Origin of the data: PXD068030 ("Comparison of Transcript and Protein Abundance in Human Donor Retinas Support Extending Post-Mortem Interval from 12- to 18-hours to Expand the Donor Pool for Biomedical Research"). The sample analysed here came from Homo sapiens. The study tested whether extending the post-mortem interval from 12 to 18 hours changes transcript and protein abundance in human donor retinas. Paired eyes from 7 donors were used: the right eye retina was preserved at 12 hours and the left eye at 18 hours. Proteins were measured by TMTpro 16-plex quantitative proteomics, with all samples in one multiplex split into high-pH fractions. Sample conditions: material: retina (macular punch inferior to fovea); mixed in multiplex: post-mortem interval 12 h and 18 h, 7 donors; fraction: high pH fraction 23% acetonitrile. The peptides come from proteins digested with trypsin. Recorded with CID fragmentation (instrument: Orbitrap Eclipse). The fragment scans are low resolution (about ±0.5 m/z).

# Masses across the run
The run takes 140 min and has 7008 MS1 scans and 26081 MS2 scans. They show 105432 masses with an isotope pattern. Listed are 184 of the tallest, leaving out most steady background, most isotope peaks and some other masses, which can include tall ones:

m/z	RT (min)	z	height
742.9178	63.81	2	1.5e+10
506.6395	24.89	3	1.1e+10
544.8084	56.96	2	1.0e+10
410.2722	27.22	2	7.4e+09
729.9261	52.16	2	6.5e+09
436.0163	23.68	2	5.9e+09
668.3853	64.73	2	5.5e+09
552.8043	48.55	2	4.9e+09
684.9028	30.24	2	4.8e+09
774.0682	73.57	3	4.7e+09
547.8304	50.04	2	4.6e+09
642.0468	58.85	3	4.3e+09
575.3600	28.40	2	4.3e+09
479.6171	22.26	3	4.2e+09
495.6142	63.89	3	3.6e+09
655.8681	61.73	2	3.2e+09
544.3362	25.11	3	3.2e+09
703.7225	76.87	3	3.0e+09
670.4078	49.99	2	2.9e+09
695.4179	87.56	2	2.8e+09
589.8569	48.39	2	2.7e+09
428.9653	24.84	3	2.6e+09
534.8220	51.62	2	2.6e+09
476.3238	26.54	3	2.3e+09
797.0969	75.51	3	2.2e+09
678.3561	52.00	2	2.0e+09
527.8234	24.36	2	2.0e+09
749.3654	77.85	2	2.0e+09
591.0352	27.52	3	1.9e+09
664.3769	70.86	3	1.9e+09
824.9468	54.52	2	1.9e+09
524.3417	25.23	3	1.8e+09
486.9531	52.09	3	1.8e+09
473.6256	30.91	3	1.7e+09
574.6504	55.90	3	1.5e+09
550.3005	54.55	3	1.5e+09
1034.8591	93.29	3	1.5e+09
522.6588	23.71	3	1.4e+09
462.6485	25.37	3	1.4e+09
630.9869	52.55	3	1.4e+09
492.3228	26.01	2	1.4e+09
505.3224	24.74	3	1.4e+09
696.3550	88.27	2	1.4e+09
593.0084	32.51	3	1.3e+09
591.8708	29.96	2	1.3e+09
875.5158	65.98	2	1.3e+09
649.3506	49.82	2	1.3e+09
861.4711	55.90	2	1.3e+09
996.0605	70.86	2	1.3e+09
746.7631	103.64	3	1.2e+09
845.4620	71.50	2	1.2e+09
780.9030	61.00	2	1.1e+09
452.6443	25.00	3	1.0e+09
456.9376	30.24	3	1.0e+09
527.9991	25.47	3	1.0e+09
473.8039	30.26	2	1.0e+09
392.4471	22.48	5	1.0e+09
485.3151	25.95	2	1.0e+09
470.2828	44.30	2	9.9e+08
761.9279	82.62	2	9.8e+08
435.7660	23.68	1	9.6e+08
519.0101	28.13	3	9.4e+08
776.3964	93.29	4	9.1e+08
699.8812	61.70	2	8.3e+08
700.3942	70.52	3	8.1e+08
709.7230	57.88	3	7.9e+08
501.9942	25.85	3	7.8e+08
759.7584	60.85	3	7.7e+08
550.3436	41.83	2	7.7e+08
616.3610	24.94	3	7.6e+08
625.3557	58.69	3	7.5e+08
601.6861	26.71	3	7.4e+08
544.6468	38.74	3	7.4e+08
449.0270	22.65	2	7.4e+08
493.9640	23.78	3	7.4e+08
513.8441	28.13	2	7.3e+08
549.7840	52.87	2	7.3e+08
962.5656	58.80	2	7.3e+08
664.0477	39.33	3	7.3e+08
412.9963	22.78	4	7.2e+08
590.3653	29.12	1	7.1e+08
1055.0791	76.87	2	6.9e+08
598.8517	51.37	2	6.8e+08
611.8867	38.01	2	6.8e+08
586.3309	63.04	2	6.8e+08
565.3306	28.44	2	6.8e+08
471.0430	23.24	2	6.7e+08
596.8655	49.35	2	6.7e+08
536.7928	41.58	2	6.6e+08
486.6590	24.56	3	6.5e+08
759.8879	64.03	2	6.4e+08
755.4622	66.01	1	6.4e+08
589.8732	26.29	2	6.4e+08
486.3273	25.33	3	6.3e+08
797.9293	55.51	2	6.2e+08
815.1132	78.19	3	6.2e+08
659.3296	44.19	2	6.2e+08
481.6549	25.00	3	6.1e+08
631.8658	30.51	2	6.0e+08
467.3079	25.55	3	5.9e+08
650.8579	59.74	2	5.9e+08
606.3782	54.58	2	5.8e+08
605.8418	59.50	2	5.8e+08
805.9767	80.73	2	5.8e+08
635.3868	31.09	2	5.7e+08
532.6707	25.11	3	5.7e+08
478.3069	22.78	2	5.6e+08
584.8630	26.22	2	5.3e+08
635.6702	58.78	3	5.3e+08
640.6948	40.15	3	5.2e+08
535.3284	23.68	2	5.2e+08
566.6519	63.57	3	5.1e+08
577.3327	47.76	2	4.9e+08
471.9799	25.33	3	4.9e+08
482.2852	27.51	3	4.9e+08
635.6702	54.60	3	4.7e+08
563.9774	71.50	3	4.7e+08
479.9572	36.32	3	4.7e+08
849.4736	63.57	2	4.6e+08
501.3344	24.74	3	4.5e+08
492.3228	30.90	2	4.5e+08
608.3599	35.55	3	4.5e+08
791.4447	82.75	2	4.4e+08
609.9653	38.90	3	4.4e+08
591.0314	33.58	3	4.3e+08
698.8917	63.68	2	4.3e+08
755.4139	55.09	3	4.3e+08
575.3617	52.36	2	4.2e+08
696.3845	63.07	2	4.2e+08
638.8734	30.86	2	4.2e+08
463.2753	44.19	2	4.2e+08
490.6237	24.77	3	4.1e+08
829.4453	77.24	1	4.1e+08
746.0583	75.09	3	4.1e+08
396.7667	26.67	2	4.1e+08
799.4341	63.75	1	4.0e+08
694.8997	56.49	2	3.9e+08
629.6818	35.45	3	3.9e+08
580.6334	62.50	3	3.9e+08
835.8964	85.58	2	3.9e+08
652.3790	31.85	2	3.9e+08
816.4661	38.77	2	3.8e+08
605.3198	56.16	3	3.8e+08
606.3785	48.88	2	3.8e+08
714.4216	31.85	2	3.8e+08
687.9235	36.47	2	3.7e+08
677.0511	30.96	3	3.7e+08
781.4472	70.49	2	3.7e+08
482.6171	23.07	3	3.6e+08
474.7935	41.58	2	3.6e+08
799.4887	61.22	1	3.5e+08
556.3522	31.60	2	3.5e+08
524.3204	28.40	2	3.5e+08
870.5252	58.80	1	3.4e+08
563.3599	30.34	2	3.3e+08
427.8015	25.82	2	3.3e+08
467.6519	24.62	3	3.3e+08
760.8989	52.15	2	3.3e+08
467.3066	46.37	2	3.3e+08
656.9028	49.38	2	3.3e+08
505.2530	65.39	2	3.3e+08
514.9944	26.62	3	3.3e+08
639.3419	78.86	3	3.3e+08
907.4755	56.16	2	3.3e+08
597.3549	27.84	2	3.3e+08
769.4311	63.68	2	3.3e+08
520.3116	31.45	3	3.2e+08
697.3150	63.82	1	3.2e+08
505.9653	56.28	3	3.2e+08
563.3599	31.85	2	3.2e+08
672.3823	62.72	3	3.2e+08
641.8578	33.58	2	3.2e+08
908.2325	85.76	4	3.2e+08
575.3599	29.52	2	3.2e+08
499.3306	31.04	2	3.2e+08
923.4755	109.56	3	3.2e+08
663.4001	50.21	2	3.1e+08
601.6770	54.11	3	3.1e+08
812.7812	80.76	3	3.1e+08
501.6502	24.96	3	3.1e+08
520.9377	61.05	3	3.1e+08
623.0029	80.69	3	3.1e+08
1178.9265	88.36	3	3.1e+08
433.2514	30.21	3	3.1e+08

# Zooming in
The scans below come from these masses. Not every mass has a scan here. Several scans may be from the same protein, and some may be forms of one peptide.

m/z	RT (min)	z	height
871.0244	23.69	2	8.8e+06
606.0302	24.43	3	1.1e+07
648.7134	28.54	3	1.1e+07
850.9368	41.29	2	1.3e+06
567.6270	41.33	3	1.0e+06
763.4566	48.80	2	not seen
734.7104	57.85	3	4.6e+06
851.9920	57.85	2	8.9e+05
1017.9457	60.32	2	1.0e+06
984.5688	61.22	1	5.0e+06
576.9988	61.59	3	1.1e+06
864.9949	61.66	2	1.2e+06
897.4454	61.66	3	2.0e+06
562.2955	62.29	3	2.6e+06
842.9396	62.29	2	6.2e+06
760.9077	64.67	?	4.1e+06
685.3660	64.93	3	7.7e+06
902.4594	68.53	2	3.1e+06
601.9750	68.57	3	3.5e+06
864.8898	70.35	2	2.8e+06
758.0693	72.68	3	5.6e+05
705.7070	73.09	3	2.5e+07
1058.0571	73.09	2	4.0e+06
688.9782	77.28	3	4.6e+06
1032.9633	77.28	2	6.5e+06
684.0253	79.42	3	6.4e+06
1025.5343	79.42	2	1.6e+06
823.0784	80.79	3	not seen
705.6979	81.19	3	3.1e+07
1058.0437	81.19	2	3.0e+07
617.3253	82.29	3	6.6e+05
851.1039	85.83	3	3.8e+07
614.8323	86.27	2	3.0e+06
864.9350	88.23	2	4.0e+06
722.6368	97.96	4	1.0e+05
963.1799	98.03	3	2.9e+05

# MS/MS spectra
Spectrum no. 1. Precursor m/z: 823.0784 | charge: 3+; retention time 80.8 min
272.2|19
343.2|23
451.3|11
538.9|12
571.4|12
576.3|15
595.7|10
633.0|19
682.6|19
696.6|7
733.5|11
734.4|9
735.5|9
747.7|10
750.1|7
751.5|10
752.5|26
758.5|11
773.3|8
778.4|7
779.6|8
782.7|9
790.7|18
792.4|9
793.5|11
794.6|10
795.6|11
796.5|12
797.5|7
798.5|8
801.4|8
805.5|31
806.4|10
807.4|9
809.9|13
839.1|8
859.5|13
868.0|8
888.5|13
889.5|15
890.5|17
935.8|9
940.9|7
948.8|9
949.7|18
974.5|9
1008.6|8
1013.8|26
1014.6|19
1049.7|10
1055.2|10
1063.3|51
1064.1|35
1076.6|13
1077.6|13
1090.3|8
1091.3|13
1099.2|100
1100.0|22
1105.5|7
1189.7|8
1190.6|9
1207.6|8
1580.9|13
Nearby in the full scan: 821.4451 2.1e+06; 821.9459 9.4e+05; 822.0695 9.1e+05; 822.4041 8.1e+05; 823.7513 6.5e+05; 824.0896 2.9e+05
Ion assignments:
| m/z | ion |
|---|---|
| 272.2 | y2 |
| 343.2 | y3 |
| 571.4 | y5 |
| 734.4 | y6 |
| 888.5 | y8 |
| 696.6 | y12++ |
| 890.5 | b6 |
| 1076.6 | b7 |
| 538.9 | b7++ |
| 1189.7 | b8 |
| 733.5 | b10++ |
| 790.7 | b11++ |
| 839.1 | b12++ |
| 1013.8 | b15++ |
| 1063.3 | b16++ |
| 773.3 | y7-H2O |
| 801.4 | b5-H2O |
Suggested sequence: [+304.2071]-ASQLDAWLEM[+15.9949]NPGYEVAPR (90%)
Source protein: SWI/SNF-related matrix-associated actin-dependent regulator of chromatin subfamily A member 2 (SMARCA2, P51531)

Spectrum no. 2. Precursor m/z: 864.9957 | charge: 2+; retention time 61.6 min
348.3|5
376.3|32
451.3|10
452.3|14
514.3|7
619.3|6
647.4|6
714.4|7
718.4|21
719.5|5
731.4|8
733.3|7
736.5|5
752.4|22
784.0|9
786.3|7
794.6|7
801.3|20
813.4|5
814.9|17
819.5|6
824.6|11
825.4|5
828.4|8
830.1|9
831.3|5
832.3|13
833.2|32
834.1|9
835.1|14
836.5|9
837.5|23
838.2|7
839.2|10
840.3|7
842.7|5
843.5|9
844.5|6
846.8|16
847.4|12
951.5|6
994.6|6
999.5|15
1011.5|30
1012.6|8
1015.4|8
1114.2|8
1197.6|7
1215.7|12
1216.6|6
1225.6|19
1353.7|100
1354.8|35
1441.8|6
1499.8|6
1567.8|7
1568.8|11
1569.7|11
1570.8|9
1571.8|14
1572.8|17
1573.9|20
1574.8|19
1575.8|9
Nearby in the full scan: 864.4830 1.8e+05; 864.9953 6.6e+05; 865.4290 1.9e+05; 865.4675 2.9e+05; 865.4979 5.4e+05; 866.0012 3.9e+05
Ion assignments:
| m/z | ion |
|---|---|
| 514.3 | y4 |
| 714.4 | y6 |
| 813.4 | y7 |
| 1011.5 | y9 |
| 1353.7 | y13 |
| 376.3 | b1 |
| 647.4 | b4 |
| 718.4 | b5 |
| 1015.4 | b8 |
| 1215.7 | b10 |
| 1441.8 | b12 |
| 994.6 | y9-NH3 |
| 1197.6 | b10-H2O |
| 348.3 | a1 |
| 619.3 | a4 |
| 719.5 | b5 M+1 |
| 1012.6 | y9 M+1 |
| 1216.6 | b10 M+1 |
| 1354.8 | y13 M+1 |
Suggested sequence: [+304.2071]-APSSAPTVSLPELR (99%)
Source protein: Isoform 4 of Thiosulfate:glutathione sulfurtransferase (TSTD1, Q8NFU3-4)

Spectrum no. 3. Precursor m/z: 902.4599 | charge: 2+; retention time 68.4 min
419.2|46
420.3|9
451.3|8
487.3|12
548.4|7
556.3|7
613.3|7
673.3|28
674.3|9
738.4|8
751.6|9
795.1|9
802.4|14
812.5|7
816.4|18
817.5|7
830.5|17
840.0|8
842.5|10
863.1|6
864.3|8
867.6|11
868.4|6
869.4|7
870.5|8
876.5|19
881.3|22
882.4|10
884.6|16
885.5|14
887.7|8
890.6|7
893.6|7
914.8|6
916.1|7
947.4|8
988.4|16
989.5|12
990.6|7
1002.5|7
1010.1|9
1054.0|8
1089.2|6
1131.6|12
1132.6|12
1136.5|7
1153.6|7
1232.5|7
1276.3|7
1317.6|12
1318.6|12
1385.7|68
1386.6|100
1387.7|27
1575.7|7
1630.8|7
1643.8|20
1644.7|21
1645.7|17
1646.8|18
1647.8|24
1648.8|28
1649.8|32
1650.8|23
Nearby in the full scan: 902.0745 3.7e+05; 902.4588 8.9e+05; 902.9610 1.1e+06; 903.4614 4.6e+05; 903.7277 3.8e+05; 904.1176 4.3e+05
Ion assignments:
| m/z | ion |
|---|---|
| 487.3 | y4 |
| 673.3 | y6 |
| 802.4 | y7 |
| 988.4 | y8 |
| 1385.7 | y12 |
| 419.2 | b1 |
| 816.4 | b5 |
| 1002.5 | b6 |
| 1131.6 | b7 |
| 1317.6 | b9 |
| 556.3 | b3-NH3 |
| 613.3 | b4-NH3 |
| 893.6 | p-H2O++ |
| 420.3 | b1 M+1 |
| 674.3 | y6 M+1 |
| 817.5 | b5 M+1 |
| 989.5 | y8 M+1 |
Suggested sequence: [+304.2071]-NPGGWWEGELQAR (90%)
Source protein: Intersectin-1 (ITSN1, Q15811)

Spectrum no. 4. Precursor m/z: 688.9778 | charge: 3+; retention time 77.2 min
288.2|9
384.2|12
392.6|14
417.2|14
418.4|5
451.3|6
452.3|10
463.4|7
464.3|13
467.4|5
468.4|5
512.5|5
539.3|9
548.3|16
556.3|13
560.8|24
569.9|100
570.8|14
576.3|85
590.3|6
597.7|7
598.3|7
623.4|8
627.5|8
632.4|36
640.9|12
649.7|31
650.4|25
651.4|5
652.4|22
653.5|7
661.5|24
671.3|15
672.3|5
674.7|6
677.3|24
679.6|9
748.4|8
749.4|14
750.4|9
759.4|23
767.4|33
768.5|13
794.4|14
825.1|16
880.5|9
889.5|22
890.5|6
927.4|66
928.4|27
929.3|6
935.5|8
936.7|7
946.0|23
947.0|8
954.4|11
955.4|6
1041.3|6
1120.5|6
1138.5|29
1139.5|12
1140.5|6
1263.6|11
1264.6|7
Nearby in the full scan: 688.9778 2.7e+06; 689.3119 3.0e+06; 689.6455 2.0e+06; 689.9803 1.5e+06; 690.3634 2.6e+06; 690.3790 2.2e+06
Ion assignments:
| m/z | ion |
|---|---|
| 288.2 | y2 |
| 417.2 | y3 |
| 548.3 | y4 |
| 794.4 | y6 |
| 954.4 | y7 |
| 1041.3 | y8 |
| 1138.5 | y9 |
| 569.9 | y9++ |
| 649.7 | y10++ |
| 452.3 | b1 |
| 539.3 | b2 |
| 652.4 | b3 |
| 767.4 | b4 |
| 384.2 | b4++ |
| 927.4 | b5 |
| 556.3 | b7++ |
| 759.4 | b10++ |
| 825.1 | b11++ |
| 889.5 | b12++ |
| 946.0 | b13++ |
| 1120.5 | y9-H2O |
| 560.8 | y9-H2O++ |
| 640.9 | y10-H2O++ |
| 749.4 | b4-H2O |
| 627.5 | b8-H2O++ |
| 880.5 | b12-H2O++ |
| 418.4 | y3 M+1 |
| 653.5 | b3 M+1 |
| 768.5 | b4 M+1 |
| 928.4 | b5 M+1 |
| 955.4 | y7 M+1 |
| 1139.5 | y9 M+1 |
Suggested sequence: [+304.2071]-FSLDC[+57.0215]PSC[+57.0215]DMMELR (99%)
Source protein: Cell division cycle and apoptosis regulator protein 1 (CCAR1, Q8IX12)

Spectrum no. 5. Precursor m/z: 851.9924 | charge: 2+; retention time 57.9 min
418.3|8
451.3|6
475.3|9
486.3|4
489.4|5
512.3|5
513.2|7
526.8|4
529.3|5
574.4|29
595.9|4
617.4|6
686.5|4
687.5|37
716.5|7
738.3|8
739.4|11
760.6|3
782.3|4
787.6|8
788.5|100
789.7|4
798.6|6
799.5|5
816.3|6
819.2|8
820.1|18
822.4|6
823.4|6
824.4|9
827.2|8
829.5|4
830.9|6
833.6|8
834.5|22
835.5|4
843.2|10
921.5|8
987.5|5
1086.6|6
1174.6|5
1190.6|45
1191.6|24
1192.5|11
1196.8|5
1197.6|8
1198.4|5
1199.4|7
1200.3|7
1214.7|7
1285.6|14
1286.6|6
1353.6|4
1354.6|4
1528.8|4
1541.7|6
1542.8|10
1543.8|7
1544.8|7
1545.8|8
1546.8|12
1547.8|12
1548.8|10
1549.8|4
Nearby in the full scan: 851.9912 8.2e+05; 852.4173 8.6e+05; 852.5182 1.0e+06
Ion assignments:
| m/z | ion |
|---|---|
| 529.3 | y4 |
| 987.5 | y8 |
| 1086.6 | y9 |
| 1214.7 | y10 |
| 1285.6 | y11 |
| 418.3 | b1 |
| 489.4 | b2 |
| 617.4 | b3 |
| 716.5 | b4 |
| 1174.6 | b8 |
| 1528.8 | b11 |
| 512.3 | y4-NH3 |
| 1196.8 | y10-H2O |
| 1197.6 | y10-NH3 |
| 843.2 | p-H2O++ |
| 1198.4 | y10-NH3 M+1 |
| 1286.6 | y11 M+1 |
Suggested sequence: [+304.2071]-LAQVQNSEQLLR (85%)
Source protein: Rab GTPase-binding effector protein 2 (RABEP2, Q9H5N1)

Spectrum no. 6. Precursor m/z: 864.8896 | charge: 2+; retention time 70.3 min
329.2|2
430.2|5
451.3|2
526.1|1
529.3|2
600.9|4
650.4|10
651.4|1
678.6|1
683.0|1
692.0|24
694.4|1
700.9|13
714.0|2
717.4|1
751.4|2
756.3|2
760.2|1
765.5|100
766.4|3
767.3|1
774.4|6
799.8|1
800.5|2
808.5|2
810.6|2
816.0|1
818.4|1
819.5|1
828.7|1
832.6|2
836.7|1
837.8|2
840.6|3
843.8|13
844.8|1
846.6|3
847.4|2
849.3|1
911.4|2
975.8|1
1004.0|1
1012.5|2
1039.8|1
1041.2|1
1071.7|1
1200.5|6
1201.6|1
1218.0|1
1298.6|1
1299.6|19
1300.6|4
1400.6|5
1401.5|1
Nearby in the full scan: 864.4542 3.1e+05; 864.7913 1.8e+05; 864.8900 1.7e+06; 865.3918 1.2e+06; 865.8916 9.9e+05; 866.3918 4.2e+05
Ion assignments:
| m/z | ion |
|---|---|
| 329.2 | y2 |
| 430.2 | y3 |
| 911.4 | b5 |
| 1200.5 | b8 |
| 1299.6 | b9 |
| 1400.6 | b10 |
| 1201.6 | b8 M+1 |
| 1300.6 | b9 M+1 |
| 1401.5 | b10 M+1 |
Suggested sequence: [+304.2071]-QC[+57.0215]TGC[+57.0215]TGMVTFY (90%)
Source protein: Cystathionine gamma-lyase (CTH, P32929)

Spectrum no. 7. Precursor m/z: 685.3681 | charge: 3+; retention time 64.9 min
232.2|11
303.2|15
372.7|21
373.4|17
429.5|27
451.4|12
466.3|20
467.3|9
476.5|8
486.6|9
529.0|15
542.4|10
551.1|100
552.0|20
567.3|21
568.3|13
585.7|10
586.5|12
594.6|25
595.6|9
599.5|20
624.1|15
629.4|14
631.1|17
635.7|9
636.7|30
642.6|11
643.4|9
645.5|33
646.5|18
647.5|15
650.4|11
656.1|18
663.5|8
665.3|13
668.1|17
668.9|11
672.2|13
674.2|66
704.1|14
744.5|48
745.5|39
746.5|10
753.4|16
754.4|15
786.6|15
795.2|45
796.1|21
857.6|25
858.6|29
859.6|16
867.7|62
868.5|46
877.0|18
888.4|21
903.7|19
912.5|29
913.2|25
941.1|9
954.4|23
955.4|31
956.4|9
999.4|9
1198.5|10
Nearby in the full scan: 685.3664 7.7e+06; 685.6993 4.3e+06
Ion assignments:
| m/z | ion |
|---|---|
| 232.2 | y2 |
| 303.2 | y3 |
| 466.3 | y4 |
| 567.3 | y5 |
| 753.4 | y7 |
| 954.4 | y9 |
| 542.4 | y10++ |
| 599.5 | y11++ |
| 656.1 | y12++ |
| 645.5 | b3 |
| 857.6 | b5 |
| 551.1 | b7++ |
| 594.6 | b8++ |
| 795.2 | b12++ |
| 665.3 | y6-NH3 |
| 642.6 | b9-H2O++ |
| 867.7 | b13-H2O++ |
| 744.5 | b4 or b11++ |
| 646.5 | b3 M+1 |
Suggested sequence: [+304.2071]-LQVVLNESNADTYAGR (90%)

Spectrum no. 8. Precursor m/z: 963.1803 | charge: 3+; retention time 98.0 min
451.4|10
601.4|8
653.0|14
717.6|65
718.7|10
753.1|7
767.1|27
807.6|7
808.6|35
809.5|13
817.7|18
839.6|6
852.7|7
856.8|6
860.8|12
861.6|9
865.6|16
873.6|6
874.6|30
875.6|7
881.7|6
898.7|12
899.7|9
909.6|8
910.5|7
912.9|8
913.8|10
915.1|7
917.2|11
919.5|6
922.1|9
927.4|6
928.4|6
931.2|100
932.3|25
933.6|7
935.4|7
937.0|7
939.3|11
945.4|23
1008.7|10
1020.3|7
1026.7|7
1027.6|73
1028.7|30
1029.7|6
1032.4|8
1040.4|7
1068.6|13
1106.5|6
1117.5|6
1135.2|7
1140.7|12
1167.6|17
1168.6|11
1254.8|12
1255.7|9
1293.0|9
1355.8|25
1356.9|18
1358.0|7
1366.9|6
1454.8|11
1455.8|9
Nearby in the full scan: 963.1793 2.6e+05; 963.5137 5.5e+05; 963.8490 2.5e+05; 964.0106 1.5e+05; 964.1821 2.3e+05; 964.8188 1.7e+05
Ion assignments:
| m/z | ion |
|---|---|
| 601.4 | y5 |
| 1027.6 | y9 |
| 1140.7 | y10 |
| 1254.8 | y11 |
| 1355.8 | y12 |
| 1454.8 | y13 |
| 860.8 | y15++ |
| 1068.6 | b6 |
| 1167.6 | b7 |
| 653.0 | b8++ |
| 717.6 | b9++ |
| 767.1 | b10++ |
| 817.7 | b11++ |
| 874.6 | b12++ |
| 931.2 | b13++ |
| 1293.0 | b20++ |
| 865.6 | b12-H2O++ |
| 922.1 | b13-H2O++ |
| 1135.2 | b17-H2O++ |
| 808.6 | b4 or b11-H2O++ |
| 1028.7 | y9 M+1 |
| 1168.6 | b7 M+1 |
| 1255.7 | y11 M+1 |
| 1356.9 | y12 M+1 |
| 1455.8 | y13 M+1 |
Suggested sequence: [+304.2071]-MQEDFLVHEVTNLPVTEALIER (99%)
Source protein: TBC1 domain family member 10B (TBC1D10B, Q4KMP7)

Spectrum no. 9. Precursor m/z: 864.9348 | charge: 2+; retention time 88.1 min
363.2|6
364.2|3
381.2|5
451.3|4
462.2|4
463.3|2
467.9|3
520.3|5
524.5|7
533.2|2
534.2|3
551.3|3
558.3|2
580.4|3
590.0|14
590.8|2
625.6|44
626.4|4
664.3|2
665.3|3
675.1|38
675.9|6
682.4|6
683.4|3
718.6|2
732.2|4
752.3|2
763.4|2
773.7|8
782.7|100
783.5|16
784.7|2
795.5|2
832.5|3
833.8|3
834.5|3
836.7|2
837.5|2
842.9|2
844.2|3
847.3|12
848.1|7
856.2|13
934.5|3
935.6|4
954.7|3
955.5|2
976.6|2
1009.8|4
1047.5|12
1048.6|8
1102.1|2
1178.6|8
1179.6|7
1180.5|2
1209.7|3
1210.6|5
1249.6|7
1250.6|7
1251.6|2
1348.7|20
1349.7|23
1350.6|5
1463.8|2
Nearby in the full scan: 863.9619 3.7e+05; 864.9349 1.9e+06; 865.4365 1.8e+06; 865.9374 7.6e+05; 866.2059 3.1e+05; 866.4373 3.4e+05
Ion assignments:
| m/z | ion |
|---|---|
| 381.2 | y3 |
| 551.3 | y5 |
| 682.4 | y6 |
| 1209.7 | y11 |
| 520.3 | b2 |
| 934.5 | b6 |
| 1047.5 | b7 |
| 1178.6 | b8 |
| 1249.6 | b9 |
| 1348.7 | b10 |
| 363.2 | y3-H2O |
| 462.2 | y4-H2O |
| 533.2 | y5-H2O |
| 534.2 | y5-NH3 |
| 664.3 | y6-H2O |
| 665.3 | y6-NH3 |
| 856.2 | p-H2O++ |
| 683.4 | y6 M+1 |
| 1048.6 | b7 M+1 |
| 1179.6 | b8 M+1 |
Suggested sequence: [+304.2071]-SQPDMAIMAVNTF (99%)
Source protein: AP-1 complex subunit beta-1 (AP1B1, Q10567)

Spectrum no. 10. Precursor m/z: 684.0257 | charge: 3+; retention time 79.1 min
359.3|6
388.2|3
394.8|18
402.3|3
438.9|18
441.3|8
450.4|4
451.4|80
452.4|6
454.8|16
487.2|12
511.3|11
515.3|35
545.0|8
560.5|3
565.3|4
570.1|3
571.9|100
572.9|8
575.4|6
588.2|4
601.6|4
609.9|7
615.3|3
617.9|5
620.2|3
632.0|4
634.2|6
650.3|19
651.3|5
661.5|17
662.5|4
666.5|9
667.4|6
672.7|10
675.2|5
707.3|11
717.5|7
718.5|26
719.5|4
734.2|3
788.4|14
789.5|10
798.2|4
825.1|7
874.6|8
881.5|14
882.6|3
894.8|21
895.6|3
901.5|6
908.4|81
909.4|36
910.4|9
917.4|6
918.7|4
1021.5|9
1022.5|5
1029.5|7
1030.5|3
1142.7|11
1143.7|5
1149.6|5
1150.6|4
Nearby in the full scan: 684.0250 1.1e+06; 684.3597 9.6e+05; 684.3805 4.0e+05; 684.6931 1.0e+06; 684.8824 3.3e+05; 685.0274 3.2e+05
Ion assignments:
| m/z | ion |
|---|---|
| 402.3 | y3 |
| 565.3 | y4 |
| 908.4 | y7 |
| 454.8 | y7++ |
| 1021.5 | y8 |
| 511.3 | y8++ |
| 1149.6 | y9 |
| 575.4 | y9++ |
| 632.0 | y10++ |
| 717.5 | b4 |
| 788.4 | b5 |
| 394.8 | b5++ |
| 901.5 | b6 |
| 451.4 | b6++ |
| 1029.5 | b7 |
| 515.3 | b7++ |
| 1142.7 | b8 |
| 571.9 | b8++ |
| 825.1 | b12++ |
| 874.6 | b13++ |
| 909.4 | y7 M+1 |
| 1022.5 | y8 M+1 |
| 1030.5 | b7 M+1 |
| 1143.7 | b8 M+1 |
| 1150.6 | y9 M+1 |
Suggested sequence: [+304.2071]-DPAEALQLPMDYVQR (99%)
Source protein: Phenylalanine--tRNA ligase alpha subunit (FARSA, Q9Y285)

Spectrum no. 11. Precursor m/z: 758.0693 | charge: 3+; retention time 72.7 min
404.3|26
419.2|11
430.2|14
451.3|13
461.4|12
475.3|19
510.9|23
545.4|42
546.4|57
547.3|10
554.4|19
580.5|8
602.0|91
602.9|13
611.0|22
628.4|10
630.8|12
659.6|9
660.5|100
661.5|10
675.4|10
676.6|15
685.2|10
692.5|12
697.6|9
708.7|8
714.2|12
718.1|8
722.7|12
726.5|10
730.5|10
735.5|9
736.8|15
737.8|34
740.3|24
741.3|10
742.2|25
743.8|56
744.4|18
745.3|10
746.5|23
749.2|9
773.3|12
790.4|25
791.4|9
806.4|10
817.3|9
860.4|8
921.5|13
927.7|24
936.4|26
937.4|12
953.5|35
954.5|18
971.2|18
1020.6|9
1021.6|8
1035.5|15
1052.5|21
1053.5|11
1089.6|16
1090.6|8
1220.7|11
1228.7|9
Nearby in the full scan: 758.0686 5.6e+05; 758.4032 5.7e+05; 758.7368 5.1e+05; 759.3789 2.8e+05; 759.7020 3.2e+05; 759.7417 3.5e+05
Ion assignments:
| m/z | ion |
|---|---|
| 419.2 | y3 |
| 675.4 | y5 |
| 790.4 | y6 |
| 953.5 | y7 |
| 1052.5 | y8 |
| 676.6 | y11++ |
| 735.5 | b4 |
| 806.4 | b5 |
| 921.5 | b6 |
| 1020.6 | b7 |
| 554.4 | b8++ |
| 1220.7 | b9 |
| 611.0 | b9++ |
| 660.5 | b10++ |
| 742.2 | b11++ |
| 927.7 | b14++ |
| 971.2 | b15++ |
| 773.3 | y6-NH3 |
| 936.4 | y7-NH3 |
| 545.4 | b8-H2O++ |
| 602.0 | b9-H2O++ |
| 791.4 | y6 M+1 |
| 937.4 | y7-NH3 M+1 |
| 954.5 | y7 M+1 |
| 1053.5 | y8 M+1 |
Suggested sequence: [+304.2071]-YGPIADVSIVYDQQSR[+0.9840]R (85%)
Source protein: Transformer-2 protein homolog beta (TRA2B, P62995)

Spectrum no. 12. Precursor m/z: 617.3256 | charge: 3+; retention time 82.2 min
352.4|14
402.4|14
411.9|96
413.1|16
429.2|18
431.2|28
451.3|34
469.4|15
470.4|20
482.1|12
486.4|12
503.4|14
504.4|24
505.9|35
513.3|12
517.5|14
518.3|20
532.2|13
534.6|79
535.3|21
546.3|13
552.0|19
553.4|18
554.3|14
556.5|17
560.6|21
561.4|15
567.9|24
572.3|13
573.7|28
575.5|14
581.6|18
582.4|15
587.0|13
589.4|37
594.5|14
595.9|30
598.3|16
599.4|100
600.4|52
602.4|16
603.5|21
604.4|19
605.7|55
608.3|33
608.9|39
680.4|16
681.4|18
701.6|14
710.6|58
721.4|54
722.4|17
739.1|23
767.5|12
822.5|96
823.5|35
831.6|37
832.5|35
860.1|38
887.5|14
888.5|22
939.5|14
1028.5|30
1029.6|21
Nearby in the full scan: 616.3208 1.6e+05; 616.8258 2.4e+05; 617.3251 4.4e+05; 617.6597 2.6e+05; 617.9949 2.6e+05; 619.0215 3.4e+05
Ion assignments:
| m/z | ion |
|---|---|
| 431.2 | y5 |
| 1028.5 | y10 |
| 535.3 | b2 |
| 721.4 | b4 |
| 822.5 | b5 |
| 710.6 | b10++ |
| 739.1 | b11++ |
| 767.5 | b12++ |
| 831.6 | b13++ |
| 860.1 | b14++ |
| 608.3 | b9-H2O++ |
| 722.4 | b4 M+1 |
| 823.5 | b5 M+1 |
| 1029.6 | y10 M+1 |
Suggested sequence: [+304.2071]-ETSVTPSNLWGGQGL (90%)
Source protein: Golgi reassembly-stacking protein 2 (GORASP2, Q9H8Y8)

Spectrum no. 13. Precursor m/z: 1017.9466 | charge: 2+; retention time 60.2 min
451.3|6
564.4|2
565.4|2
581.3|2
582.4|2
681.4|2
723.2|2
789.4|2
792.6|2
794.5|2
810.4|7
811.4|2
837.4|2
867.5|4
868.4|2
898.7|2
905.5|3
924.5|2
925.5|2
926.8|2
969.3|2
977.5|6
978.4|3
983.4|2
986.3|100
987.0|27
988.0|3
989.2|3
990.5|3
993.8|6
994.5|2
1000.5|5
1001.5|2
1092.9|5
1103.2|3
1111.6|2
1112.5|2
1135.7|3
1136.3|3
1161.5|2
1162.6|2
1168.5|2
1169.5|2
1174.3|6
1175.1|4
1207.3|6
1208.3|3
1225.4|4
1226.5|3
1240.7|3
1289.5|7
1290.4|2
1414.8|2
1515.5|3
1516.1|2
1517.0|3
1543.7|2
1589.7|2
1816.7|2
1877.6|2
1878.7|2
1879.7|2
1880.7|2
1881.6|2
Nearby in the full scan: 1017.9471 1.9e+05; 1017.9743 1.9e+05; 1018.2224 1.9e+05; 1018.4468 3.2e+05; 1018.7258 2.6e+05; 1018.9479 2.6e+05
Ion assignments:
| m/z | ion |
|---|---|
| 924.5 | y9 |
| 681.4 | b4 |
| 1111.6 | b8 |
| 925.5 | y9 M+1 |
| 1112.5 | b8 M+1 |
Suggested sequence: [+304.2071]-MGGMEGPFGGGM[+15.9949]ENMGR (50%); [+304.2071]-MGGMEGPFGGGMENM[+15.9949]GR (40%)
These differ only in where the modification sits.
Source protein: Heterogeneous nuclear ribonucleoprotein M (HNRNPM, P52272)

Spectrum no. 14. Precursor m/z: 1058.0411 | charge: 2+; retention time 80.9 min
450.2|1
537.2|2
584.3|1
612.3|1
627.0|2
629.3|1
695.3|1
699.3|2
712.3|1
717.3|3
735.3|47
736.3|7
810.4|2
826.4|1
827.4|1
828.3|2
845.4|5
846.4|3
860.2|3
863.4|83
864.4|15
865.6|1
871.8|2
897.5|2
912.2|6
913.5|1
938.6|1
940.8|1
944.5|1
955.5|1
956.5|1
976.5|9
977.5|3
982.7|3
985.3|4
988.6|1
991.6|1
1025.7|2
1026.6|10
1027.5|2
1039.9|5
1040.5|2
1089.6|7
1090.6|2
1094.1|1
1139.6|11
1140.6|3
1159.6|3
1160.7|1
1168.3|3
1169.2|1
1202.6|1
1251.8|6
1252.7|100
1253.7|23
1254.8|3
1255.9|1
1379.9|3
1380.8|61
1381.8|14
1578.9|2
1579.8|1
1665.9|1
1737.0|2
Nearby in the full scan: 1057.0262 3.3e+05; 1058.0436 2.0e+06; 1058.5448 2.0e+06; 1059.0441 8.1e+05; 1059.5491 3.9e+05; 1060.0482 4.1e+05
Ion assignments:
| m/z | ion |
|---|---|
| 450.2 | y5 |
| 735.3 | y8 |
| 863.4 | y9 |
| 976.5 | y10 |
| 1089.6 | y11 |
| 1026.6 | b7 |
| 1139.6 | b8 |
| 1252.7 | b9 |
| 1380.8 | b10 |
| 1578.9 | b12 |
| 1665.9 | b13 |
| 1737.0 | b14 |
| 717.3 | y8-H2O |
| 845.4 | y9-H2O |
| 736.3 | y8 M+1 |
| 864.4 | y9 M+1 |
| 977.5 | y10 M+1 |
| 1027.5 | b7 M+1 |
| 1090.6 | y11 M+1 |
| 1140.6 | b8 M+1 |
| 1253.7 | b9 M+1 |
| 1381.8 | b10 M+1 |
| 1579.8 | b12 M+1 |
Suggested sequence: [+304.2071]-ATFSDSLLIQPTSAGSTD (99%)
Source protein: Isoform 4 of Microtubule-associated protein 2 (MAP2, P11137-4)

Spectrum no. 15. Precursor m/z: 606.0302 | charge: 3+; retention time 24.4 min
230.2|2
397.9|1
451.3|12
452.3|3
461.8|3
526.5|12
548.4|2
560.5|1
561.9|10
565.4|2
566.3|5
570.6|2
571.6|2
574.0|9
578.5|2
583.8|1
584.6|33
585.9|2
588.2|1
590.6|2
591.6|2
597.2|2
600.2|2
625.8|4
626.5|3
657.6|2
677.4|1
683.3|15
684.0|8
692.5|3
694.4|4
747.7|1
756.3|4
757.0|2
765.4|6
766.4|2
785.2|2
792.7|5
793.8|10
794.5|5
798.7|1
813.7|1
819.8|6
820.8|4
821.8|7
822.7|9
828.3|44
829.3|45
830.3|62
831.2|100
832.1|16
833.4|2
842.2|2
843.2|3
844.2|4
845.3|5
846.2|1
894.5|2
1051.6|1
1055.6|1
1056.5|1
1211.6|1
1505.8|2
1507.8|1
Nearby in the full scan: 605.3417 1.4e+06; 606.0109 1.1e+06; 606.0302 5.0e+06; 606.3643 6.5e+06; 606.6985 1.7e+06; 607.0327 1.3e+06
Ion assignments:
| m/z | ion |
|---|---|
| 451.3 | y1 |
| 566.3 | y2 |
| 694.4 | y3 |
| 765.4 | y4 |
| 894.5 | y5 |
| 794.5 | b2 |
| 461.8 | b3++ |
| 1051.6 | b4 |
| 526.5 | b4++ |
| 561.9 | b5++ |
| 625.8 | b6++ |
| 683.3 | b7++ |
| 452.3 | y1 M+1 |
Suggested sequence: [+304.2071]-GK[+304.2071]QEAQDK[+304.2071] (90%)
Source protein: Intersectin-1 (ITSN1, Q15811)

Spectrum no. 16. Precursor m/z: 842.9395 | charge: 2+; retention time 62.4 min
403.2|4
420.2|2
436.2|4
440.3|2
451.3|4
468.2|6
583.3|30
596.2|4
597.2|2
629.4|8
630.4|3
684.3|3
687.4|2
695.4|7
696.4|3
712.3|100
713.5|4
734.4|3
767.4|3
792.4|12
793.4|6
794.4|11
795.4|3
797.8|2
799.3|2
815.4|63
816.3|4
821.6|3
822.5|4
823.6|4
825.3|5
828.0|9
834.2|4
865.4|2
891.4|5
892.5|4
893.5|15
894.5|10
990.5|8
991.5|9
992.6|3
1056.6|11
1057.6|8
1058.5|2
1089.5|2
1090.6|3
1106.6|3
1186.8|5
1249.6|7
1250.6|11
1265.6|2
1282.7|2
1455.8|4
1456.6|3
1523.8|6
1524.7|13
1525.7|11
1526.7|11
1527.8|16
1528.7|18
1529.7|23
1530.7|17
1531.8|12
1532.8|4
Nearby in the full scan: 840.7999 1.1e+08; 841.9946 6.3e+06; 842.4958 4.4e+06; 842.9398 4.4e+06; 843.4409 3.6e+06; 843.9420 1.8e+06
Ion assignments:
| m/z | ion |
|---|---|
| 403.2 | y3 |
| 629.4 | y5 |
| 792.4 | y6 |
| 891.4 | y7 |
| 990.5 | y8 |
| 1089.5 | y9 |
| 1249.6 | y10 |
| 436.2 | b1 |
| 596.2 | b2 |
| 695.4 | b3 |
| 794.4 | b4 |
| 893.5 | b5 |
| 1056.6 | b6 |
| 1282.7 | b8 |
| 630.4 | y5 M+1 |
| 696.4 | b3 M+1 |
| 793.4 | y6 M+1 |
| 795.4 | b4 M+1 |
| 894.5 | b5 M+1 |
| 1057.6 | b6 M+1 |
Suggested sequence: [+304.2071]-MC[+57.0215]VVVYPEVER (90%)
Source protein: Large neutral amino acids transporter small subunit 2 (SLC7A8, Q9UHI5)

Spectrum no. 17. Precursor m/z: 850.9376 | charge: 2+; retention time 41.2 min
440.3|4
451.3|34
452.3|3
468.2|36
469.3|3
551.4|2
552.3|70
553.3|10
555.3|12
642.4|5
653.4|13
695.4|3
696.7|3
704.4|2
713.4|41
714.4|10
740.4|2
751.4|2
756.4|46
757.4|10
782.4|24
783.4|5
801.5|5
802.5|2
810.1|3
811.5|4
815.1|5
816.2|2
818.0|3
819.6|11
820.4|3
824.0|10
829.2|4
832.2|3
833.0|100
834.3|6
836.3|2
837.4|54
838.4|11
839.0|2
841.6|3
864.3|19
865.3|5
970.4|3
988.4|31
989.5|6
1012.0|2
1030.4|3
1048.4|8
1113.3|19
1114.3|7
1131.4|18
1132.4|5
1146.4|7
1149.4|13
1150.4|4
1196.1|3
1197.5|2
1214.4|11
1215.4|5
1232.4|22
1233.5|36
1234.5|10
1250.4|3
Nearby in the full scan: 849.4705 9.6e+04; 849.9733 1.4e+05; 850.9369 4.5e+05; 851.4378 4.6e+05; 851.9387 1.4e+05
Ion assignments:
| m/z | ion |
|---|---|
| 451.3 | y1 |
| 552.3 | y2 |
| 653.4 | y3 |
| 740.4 | y4 |
| 837.4 | y5 |
| 988.4 | y6 |
| 1233.5 | y9 |
| 468.2 | b1 |
| 555.3 | b2 |
| 642.4 | b3 |
| 713.4 | b4 |
| 864.3 | b5 |
| 1048.4 | b7 |
| 1149.4 | b8 |
| 1250.4 | b9 |
| 970.4 | y6-H2O |
| 695.4 | b4-H2O |
| 1030.4 | b7-H2O |
| 1131.4 | b8-H2O |
| 1232.4 | b9-H2O |
| 440.3 | a1 |
| 452.3 | y1 M+1 |
| 469.3 | b1 M+1 |
| 553.3 | y2 M+1 |
| 714.4 | b4 M+1 |
| 838.4 | y5 M+1 |
| 865.3 | b5 M+1 |
| 989.5 | y6 M+1 |
| 1132.4 | b8-H2O M+1 |
| 1150.4 | b8 M+1 |
| 1234.5 | y9 M+1 |
Suggested sequence: [+304.2071]-YSSAC[+47.9847]PSTTK[+304.2071] (90%)
Source protein: Isoform 4 of Microtubule-associated protein 2 (MAP2, P11137-4)

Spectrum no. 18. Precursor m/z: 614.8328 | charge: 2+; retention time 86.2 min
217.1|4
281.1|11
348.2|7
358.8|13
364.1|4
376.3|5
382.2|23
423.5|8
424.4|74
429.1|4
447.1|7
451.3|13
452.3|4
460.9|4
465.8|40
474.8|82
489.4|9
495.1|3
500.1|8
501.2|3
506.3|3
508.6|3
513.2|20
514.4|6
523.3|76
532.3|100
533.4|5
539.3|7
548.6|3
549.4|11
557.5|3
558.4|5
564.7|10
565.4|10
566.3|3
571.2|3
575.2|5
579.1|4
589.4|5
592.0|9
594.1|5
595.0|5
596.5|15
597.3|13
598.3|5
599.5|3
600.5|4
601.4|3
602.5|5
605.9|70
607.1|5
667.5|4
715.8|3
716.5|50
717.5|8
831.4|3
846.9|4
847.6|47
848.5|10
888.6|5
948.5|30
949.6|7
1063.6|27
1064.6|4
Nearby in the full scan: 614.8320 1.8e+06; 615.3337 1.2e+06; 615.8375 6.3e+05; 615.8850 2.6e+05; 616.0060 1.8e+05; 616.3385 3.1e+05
Ion assignments:
| m/z | ion |
|---|---|
| 281.1 | y2 |
| 382.2 | y3 |
| 513.2 | y4 |
| 376.3 | b1 |
| 489.4 | b2 |
| 716.5 | b4 |
| 847.6 | b5 |
| 948.5 | b6 |
| 1063.6 | b7 |
| 364.1 | y3-H2O |
| 600.5 | b3-NH3 |
| 348.2 | a1 |
| 589.4 | a3 |
| 605.9 | p-H2O++ |
| 717.5 | b4 M+1 |
| 848.5 | b5 M+1 |
| 949.6 | b6 M+1 |
| 1064.6 | b7 M+1 |
Suggested sequence: [+304.2071]-ALQVMTDF (99%)
Source protein: AP-1 complex subunit beta-1 (AP1B1, Q10567)

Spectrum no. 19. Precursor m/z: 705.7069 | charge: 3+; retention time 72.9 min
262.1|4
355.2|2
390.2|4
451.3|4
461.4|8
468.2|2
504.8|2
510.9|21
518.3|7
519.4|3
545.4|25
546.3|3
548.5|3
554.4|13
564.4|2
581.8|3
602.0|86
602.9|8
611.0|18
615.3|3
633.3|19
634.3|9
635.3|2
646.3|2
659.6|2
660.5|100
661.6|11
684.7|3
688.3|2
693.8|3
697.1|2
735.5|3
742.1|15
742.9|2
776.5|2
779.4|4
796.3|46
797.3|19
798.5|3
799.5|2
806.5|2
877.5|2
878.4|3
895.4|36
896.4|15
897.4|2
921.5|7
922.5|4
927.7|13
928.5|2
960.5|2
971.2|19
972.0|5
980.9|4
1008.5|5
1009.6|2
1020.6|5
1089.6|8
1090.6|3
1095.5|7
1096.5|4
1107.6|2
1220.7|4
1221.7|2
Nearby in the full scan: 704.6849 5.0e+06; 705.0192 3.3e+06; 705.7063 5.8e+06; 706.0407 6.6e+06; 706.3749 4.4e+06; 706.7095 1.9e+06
Against scan 11, the neutral mass is about 157.09 Da lighter. Shared peaks include scan 11's b7, b8++, b9, b9++, b10++, b11++, b14++ and b15++. Moved by the same mass: that scan's y3 to 262.1 (y2 here), y5 to 518.3 (y4 here), y6 to 633.3 (y5 here), y7 to 796.3 (y6 here), y8 to 895.4 (y7 here).
Ion assignments:
| m/z | ion |
|---|---|
| 262.1 | y2 |
| 390.2 | y3 |
| 518.3 | y4 |
| 633.3 | y5 |
| 796.3 | y6 |
| 895.4 | y7 |
| 1008.5 | y8 |
| 504.8 | y8++ |
| 1095.5 | y9 |
| 548.5 | y9++ |
| 735.5 | b4 |
| 806.5 | b5 |
| 921.5 | b6 |
| 461.4 | b6++ |
| 1020.6 | b7 |
| 510.9 | b7++ |
| 1107.6 | b8 |
| 554.4 | b8++ |
| 1220.7 | b9 |
| 611.0 | b9++ |
| 660.5 | b10++ |
| 742.1 | b11++ |
| 927.7 | b14++ |
| 971.2 | b15++ |
| 615.3 | y5-H2O |
| 779.4 | y6-NH3 |
| 878.4 | y7-NH3 |
| 1089.6 | b8-H2O |
| 545.4 | b8-H2O++ |
| 602.0 | b9-H2O++ |
| 519.4 | y4 M+1 |
| 634.3 | y5 M+1 |
| 797.3 | y6 M+1 |
| 896.4 | y7 M+1 |
| 922.5 | b6 M+1 |
| 1009.6 | y8 M+1 |
| 1090.6 | b8-H2O M+1 |
| 1096.5 | y9 M+1 |
| 1221.7 | b9 M+1 |
Suggested sequence: [+304.2071]-YGPIADVSIVYDQQSR (99%)
Source protein: Transformer-2 protein homolog beta (TRA2B, P62995)

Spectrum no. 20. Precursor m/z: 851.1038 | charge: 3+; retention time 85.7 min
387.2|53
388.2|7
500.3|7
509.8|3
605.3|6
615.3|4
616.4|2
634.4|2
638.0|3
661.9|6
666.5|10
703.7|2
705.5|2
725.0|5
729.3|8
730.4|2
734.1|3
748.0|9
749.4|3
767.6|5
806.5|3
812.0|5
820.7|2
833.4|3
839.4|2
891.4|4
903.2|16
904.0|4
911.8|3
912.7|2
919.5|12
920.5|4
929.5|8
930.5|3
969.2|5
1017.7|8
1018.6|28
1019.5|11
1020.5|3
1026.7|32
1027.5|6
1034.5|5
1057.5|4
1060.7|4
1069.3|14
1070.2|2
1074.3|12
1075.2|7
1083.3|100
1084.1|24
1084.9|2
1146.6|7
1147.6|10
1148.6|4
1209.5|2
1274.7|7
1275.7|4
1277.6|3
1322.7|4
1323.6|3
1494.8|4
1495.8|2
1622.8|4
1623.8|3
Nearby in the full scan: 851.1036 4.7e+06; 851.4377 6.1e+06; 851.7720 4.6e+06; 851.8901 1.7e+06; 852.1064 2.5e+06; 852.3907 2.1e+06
Ion assignments:
| m/z | ion |
|---|---|
| 387.2 | y3 |
| 500.3 | y4 |
| 615.3 | y5 |
| 729.3 | y6 |
| 929.5 | y8 |
| 1057.5 | y9 |
| 1277.6 | y11 |
| 634.4 | b3 |
| 749.4 | b4 |
| 806.5 | b5 |
| 919.5 | b6 |
| 1018.6 | b7 |
| 1146.6 | b8 |
| 1274.7 | b9 |
| 666.5 | b10++ |
| 1494.8 | b11 |
| 748.0 | b11++ |
| 1622.8 | b12 |
| 812.0 | b12++ |
| 1026.7 | b16++ |
| 1083.3 | b17++ |
| 903.2 | b14-H2O++ |
| 1017.7 | b16-H2O++ |
| 1074.3 | b17-H2O++ |
| 388.2 | y3 M+1 |
| 730.4 | y6 M+1 |
| 920.5 | b6 M+1 |
| 930.5 | y8 M+1 |
| 1019.5 | b7 M+1 |
| 1275.7 | b9 M+1 |
| 1495.8 | b11 M+1 |
| 1623.8 | b12 M+1 |
Suggested sequence: [+304.2071]-TDLDGLVQQGYQSLNDIPDR (99%)
Source protein: Prominin-1 (PROM1, O43490)

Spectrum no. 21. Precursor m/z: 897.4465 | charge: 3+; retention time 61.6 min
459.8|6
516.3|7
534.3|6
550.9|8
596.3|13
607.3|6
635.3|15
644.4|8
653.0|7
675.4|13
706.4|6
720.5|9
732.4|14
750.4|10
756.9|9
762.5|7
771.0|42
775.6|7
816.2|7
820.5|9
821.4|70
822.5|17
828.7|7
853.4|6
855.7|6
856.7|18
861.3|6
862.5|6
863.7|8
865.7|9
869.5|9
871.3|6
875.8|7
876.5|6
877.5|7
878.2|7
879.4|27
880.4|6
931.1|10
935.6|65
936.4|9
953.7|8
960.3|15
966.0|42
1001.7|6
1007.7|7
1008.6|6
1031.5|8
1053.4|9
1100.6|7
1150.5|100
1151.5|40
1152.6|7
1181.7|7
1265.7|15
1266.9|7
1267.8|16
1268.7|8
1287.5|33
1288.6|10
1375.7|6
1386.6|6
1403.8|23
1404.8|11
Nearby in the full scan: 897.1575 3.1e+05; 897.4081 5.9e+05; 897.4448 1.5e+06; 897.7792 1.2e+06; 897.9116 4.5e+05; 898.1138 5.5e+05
Ion assignments:
| m/z | ion |
|---|---|
| 879.4 | y7 |
| 1053.4 | y9 |
| 1150.5 | y10 |
| 1287.5 | y11 |
| 644.4 | y11++ |
| 1386.6 | y12 |
| 935.6 | y16++ |
| 706.4 | b4 |
| 821.4 | b5 |
| 1031.5 | b7 |
| 596.3 | b8++ |
| 1403.8 | b10 |
| 771.0 | b11++ |
| 861.3 | y7-H2O |
| 635.3 | y11-H2O++ |
| 750.4 | y6 or y13++ |
| 822.5 | b5 M+1 |
| 880.4 | y7 M+1 |
| 1151.5 | y10 M+1 |
| 1288.6 | y11 M+1 |
| 1404.8 | b10 M+1 |
Suggested sequence: [+304.2071]-SSLNDPLC[+57.0215]LVHPSSETC[+57.0215]NSIR (99%)
Source protein: Prominin-1 (PROM1, O43490)

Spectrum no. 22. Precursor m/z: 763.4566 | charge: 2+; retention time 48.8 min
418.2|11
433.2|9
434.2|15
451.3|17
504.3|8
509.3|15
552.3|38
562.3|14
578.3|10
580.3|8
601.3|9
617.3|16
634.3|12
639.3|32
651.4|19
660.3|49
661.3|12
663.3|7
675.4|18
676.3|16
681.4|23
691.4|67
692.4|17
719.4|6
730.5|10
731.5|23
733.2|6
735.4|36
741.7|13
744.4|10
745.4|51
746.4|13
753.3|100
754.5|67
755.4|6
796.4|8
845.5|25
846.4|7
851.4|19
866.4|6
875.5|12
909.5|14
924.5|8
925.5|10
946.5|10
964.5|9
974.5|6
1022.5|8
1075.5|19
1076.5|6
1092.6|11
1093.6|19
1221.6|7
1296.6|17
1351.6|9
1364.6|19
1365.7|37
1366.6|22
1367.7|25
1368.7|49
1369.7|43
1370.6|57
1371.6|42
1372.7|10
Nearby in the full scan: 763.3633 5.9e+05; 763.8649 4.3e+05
Ion assignments:
| m/z | ion |
|---|---|
| 451.3 | y1 |
| 580.3 | y2 |
| 651.4 | y3 |
| 851.4 | y5 |
| 964.5 | y6 |
| 1092.6 | y7 |
| 434.2 | b1 |
| 562.3 | b2 |
| 675.4 | b3 |
| 875.5 | b5 |
| 946.5 | b6 |
| 1075.5 | b7 |
| 433.2 | y1-H2O |
| 634.3 | y3-NH3 |
| 744.4 | b4-H2O |
| 745.4 | b4-NH3 |
| 746.4 | b4-NH3 M+1 |
| 1076.5 | b7 M+1 |
Suggested sequence: [+304.2071]-EQISLAEK[+304.2071] (75%)
Source protein: CAP-Gly domain-containing linker protein 2 (CLIP2, Q9UDT6), if the peptide is right

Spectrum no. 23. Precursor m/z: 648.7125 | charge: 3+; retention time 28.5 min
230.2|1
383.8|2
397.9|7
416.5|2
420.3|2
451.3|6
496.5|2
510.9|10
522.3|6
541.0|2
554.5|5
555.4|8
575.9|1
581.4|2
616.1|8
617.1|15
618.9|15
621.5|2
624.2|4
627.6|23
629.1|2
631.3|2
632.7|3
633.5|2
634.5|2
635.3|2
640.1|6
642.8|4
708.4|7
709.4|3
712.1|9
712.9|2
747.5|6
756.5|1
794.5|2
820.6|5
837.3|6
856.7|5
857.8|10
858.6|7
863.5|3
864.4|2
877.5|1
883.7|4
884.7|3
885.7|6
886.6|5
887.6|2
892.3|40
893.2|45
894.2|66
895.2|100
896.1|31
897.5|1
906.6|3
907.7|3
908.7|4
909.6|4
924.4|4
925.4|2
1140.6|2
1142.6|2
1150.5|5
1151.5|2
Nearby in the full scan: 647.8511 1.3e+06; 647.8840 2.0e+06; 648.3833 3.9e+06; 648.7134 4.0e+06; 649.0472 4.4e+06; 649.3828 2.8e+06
Ion assignments:
| m/z | ion |
|---|---|
| 451.3 | y1 |
| 522.3 | y2 |
| 708.4 | y4 |
| 837.3 | y5 |
| 924.4 | y6 |
| 1150.5 | y8 |
| 794.5 | b2 |
| 397.9 | b2++ |
| 510.9 | b4++ |
| 554.5 | b5++ |
| 618.9 | b6++ |
| 712.1 | b8++ |
| 747.5 | b9++ |
| 863.5 | a3 |
| 709.4 | y4 M+1 |
| 925.4 | y6 M+1 |
| 1151.5 | y8 M+1 |
Suggested sequence: [+304.2071]-GK[+304.2071]PESEGEAK[+304.2071] (90%)
Source protein: Transcription elongation factor A protein-like 4 (TCEAL4, Q96EI5)

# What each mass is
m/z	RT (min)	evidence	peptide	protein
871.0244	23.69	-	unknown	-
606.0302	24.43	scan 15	[+304.2071]-GK[+304.2071]QEAQDK[+304.2071]	ITSN1
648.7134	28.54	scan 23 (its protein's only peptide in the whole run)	[+304.2071]-GK[+304.2071]PESEGEAK[+304.2071]	TCEAL4 (rests on one peptide)
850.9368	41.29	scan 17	[+304.2071]-YSSAC[+47.9847]PSTTK[+304.2071]	MAP2
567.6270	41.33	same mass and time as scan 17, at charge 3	[+304.2071]-YSSAC[+47.9847]PSTTK[+304.2071]	MAP2
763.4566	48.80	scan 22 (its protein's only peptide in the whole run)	[+304.2071]-EQISLAEK[+304.2071] (uncertain)	CLIP2, if the peptide is right (rests on one peptide)
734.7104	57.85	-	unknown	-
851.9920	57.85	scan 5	[+304.2071]-LAQVQNSEQLLR	RABEP2
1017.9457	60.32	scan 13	[+304.2071]-MGGMEGPFGGGM[+15.9949]ENMGR (site uncertain)	HNRNPM
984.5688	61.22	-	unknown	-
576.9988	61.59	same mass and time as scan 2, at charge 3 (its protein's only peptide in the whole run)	[+304.2071]-APSSAPTVSLPELR	TSTD1 (rests on one peptide)
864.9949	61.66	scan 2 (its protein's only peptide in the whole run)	[+304.2071]-APSSAPTVSLPELR	TSTD1 (rests on one peptide)
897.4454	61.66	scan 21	[+304.2071]-SSLNDPLC[+57.0215]LVHPSSETC[+57.0215]NSIR	PROM1
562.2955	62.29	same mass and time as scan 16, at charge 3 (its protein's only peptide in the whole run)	[+304.2071]-MC[+57.0215]VVVYPEVER	SLC7A8 (rests on one peptide)
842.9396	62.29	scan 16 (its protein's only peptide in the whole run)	[+304.2071]-MC[+57.0215]VVVYPEVER	SLC7A8 (rests on one peptide)
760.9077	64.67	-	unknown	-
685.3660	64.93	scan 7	[+304.2071]-LQVVLNESNADTYAGR	-
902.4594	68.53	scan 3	[+304.2071]-NPGGWWEGELQAR	ITSN1
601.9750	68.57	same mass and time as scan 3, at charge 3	[+304.2071]-NPGGWWEGELQAR	ITSN1
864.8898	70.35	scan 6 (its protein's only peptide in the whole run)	[+304.2071]-QC[+57.0215]TGC[+57.0215]TGMVTFY	CTH (rests on one peptide)
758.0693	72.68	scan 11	[+304.2071]-YGPIADVSIVYDQQSR[+0.9840]R	TRA2B
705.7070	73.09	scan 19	[+304.2071]-YGPIADVSIVYDQQSR	TRA2B
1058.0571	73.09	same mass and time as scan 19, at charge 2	[+304.2071]-YGPIADVSIVYDQQSR	TRA2B
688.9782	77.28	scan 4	[+304.2071]-FSLDC[+57.0215]PSC[+57.0215]DMMELR	CCAR1
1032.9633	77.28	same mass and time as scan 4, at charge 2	[+304.2071]-FSLDC[+57.0215]PSC[+57.0215]DMMELR	CCAR1
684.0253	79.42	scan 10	[+304.2071]-DPAEALQLPMDYVQR	FARSA
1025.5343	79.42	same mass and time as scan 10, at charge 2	[+304.2071]-DPAEALQLPMDYVQR	FARSA
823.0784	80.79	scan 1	[+304.2071]-ASQLDAWLEM[+15.9949]NPGYEVAPR	SMARCA2
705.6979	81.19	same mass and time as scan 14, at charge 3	[+304.2071]-ATFSDSLLIQPTSAGSTD	MAP2
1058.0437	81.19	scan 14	[+304.2071]-ATFSDSLLIQPTSAGSTD	MAP2
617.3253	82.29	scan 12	[+304.2071]-ETSVTPSNLWGGQGL	GORASP2
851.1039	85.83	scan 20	[+304.2071]-TDLDGLVQQGYQSLNDIPDR	PROM1
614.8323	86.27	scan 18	[+304.2071]-ALQVMTDF	AP1B1
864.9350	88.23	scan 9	[+304.2071]-SQPDMAIMAVNTF	AP1B1
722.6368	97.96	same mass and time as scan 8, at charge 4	[+304.2071]-MQEDFLVHEVTNLPVTEALIER	TBC1D10B
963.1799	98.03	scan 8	[+304.2071]-MQEDFLVHEVTNLPVTEALIER	TBC1D10B

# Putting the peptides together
- Scans 3 and 15: 2 peptides of Intersectin-1 (ITSN1, Q15811). These scans cover residues 697-704 and 1107-1119 of its 1721 residues.
- Scans 9 and 18: 2 peptides of AP-1 complex subunit beta-1 (AP1B1, Q10567). These scans cover residues 79-91 and 755-762 of its 949 residues.
- Scans 11 and 19: 2 peptides of Transformer-2 protein homolog beta (TRA2B, P62995). These scans cover residues 141-157 of its 288 residues.
- Scans 14 and 17: 2 peptides of Isoform 4 of Microtubule-associated protein 2 (MAP2, P11137-4). These scans cover residues 191-200 and 202-219 of its 559 residues.
- Scans 20 and 21: 2 peptides of Prominin-1 (PROM1, O43490). These scans cover residues 300-320 and 351-370 of its 865 residues.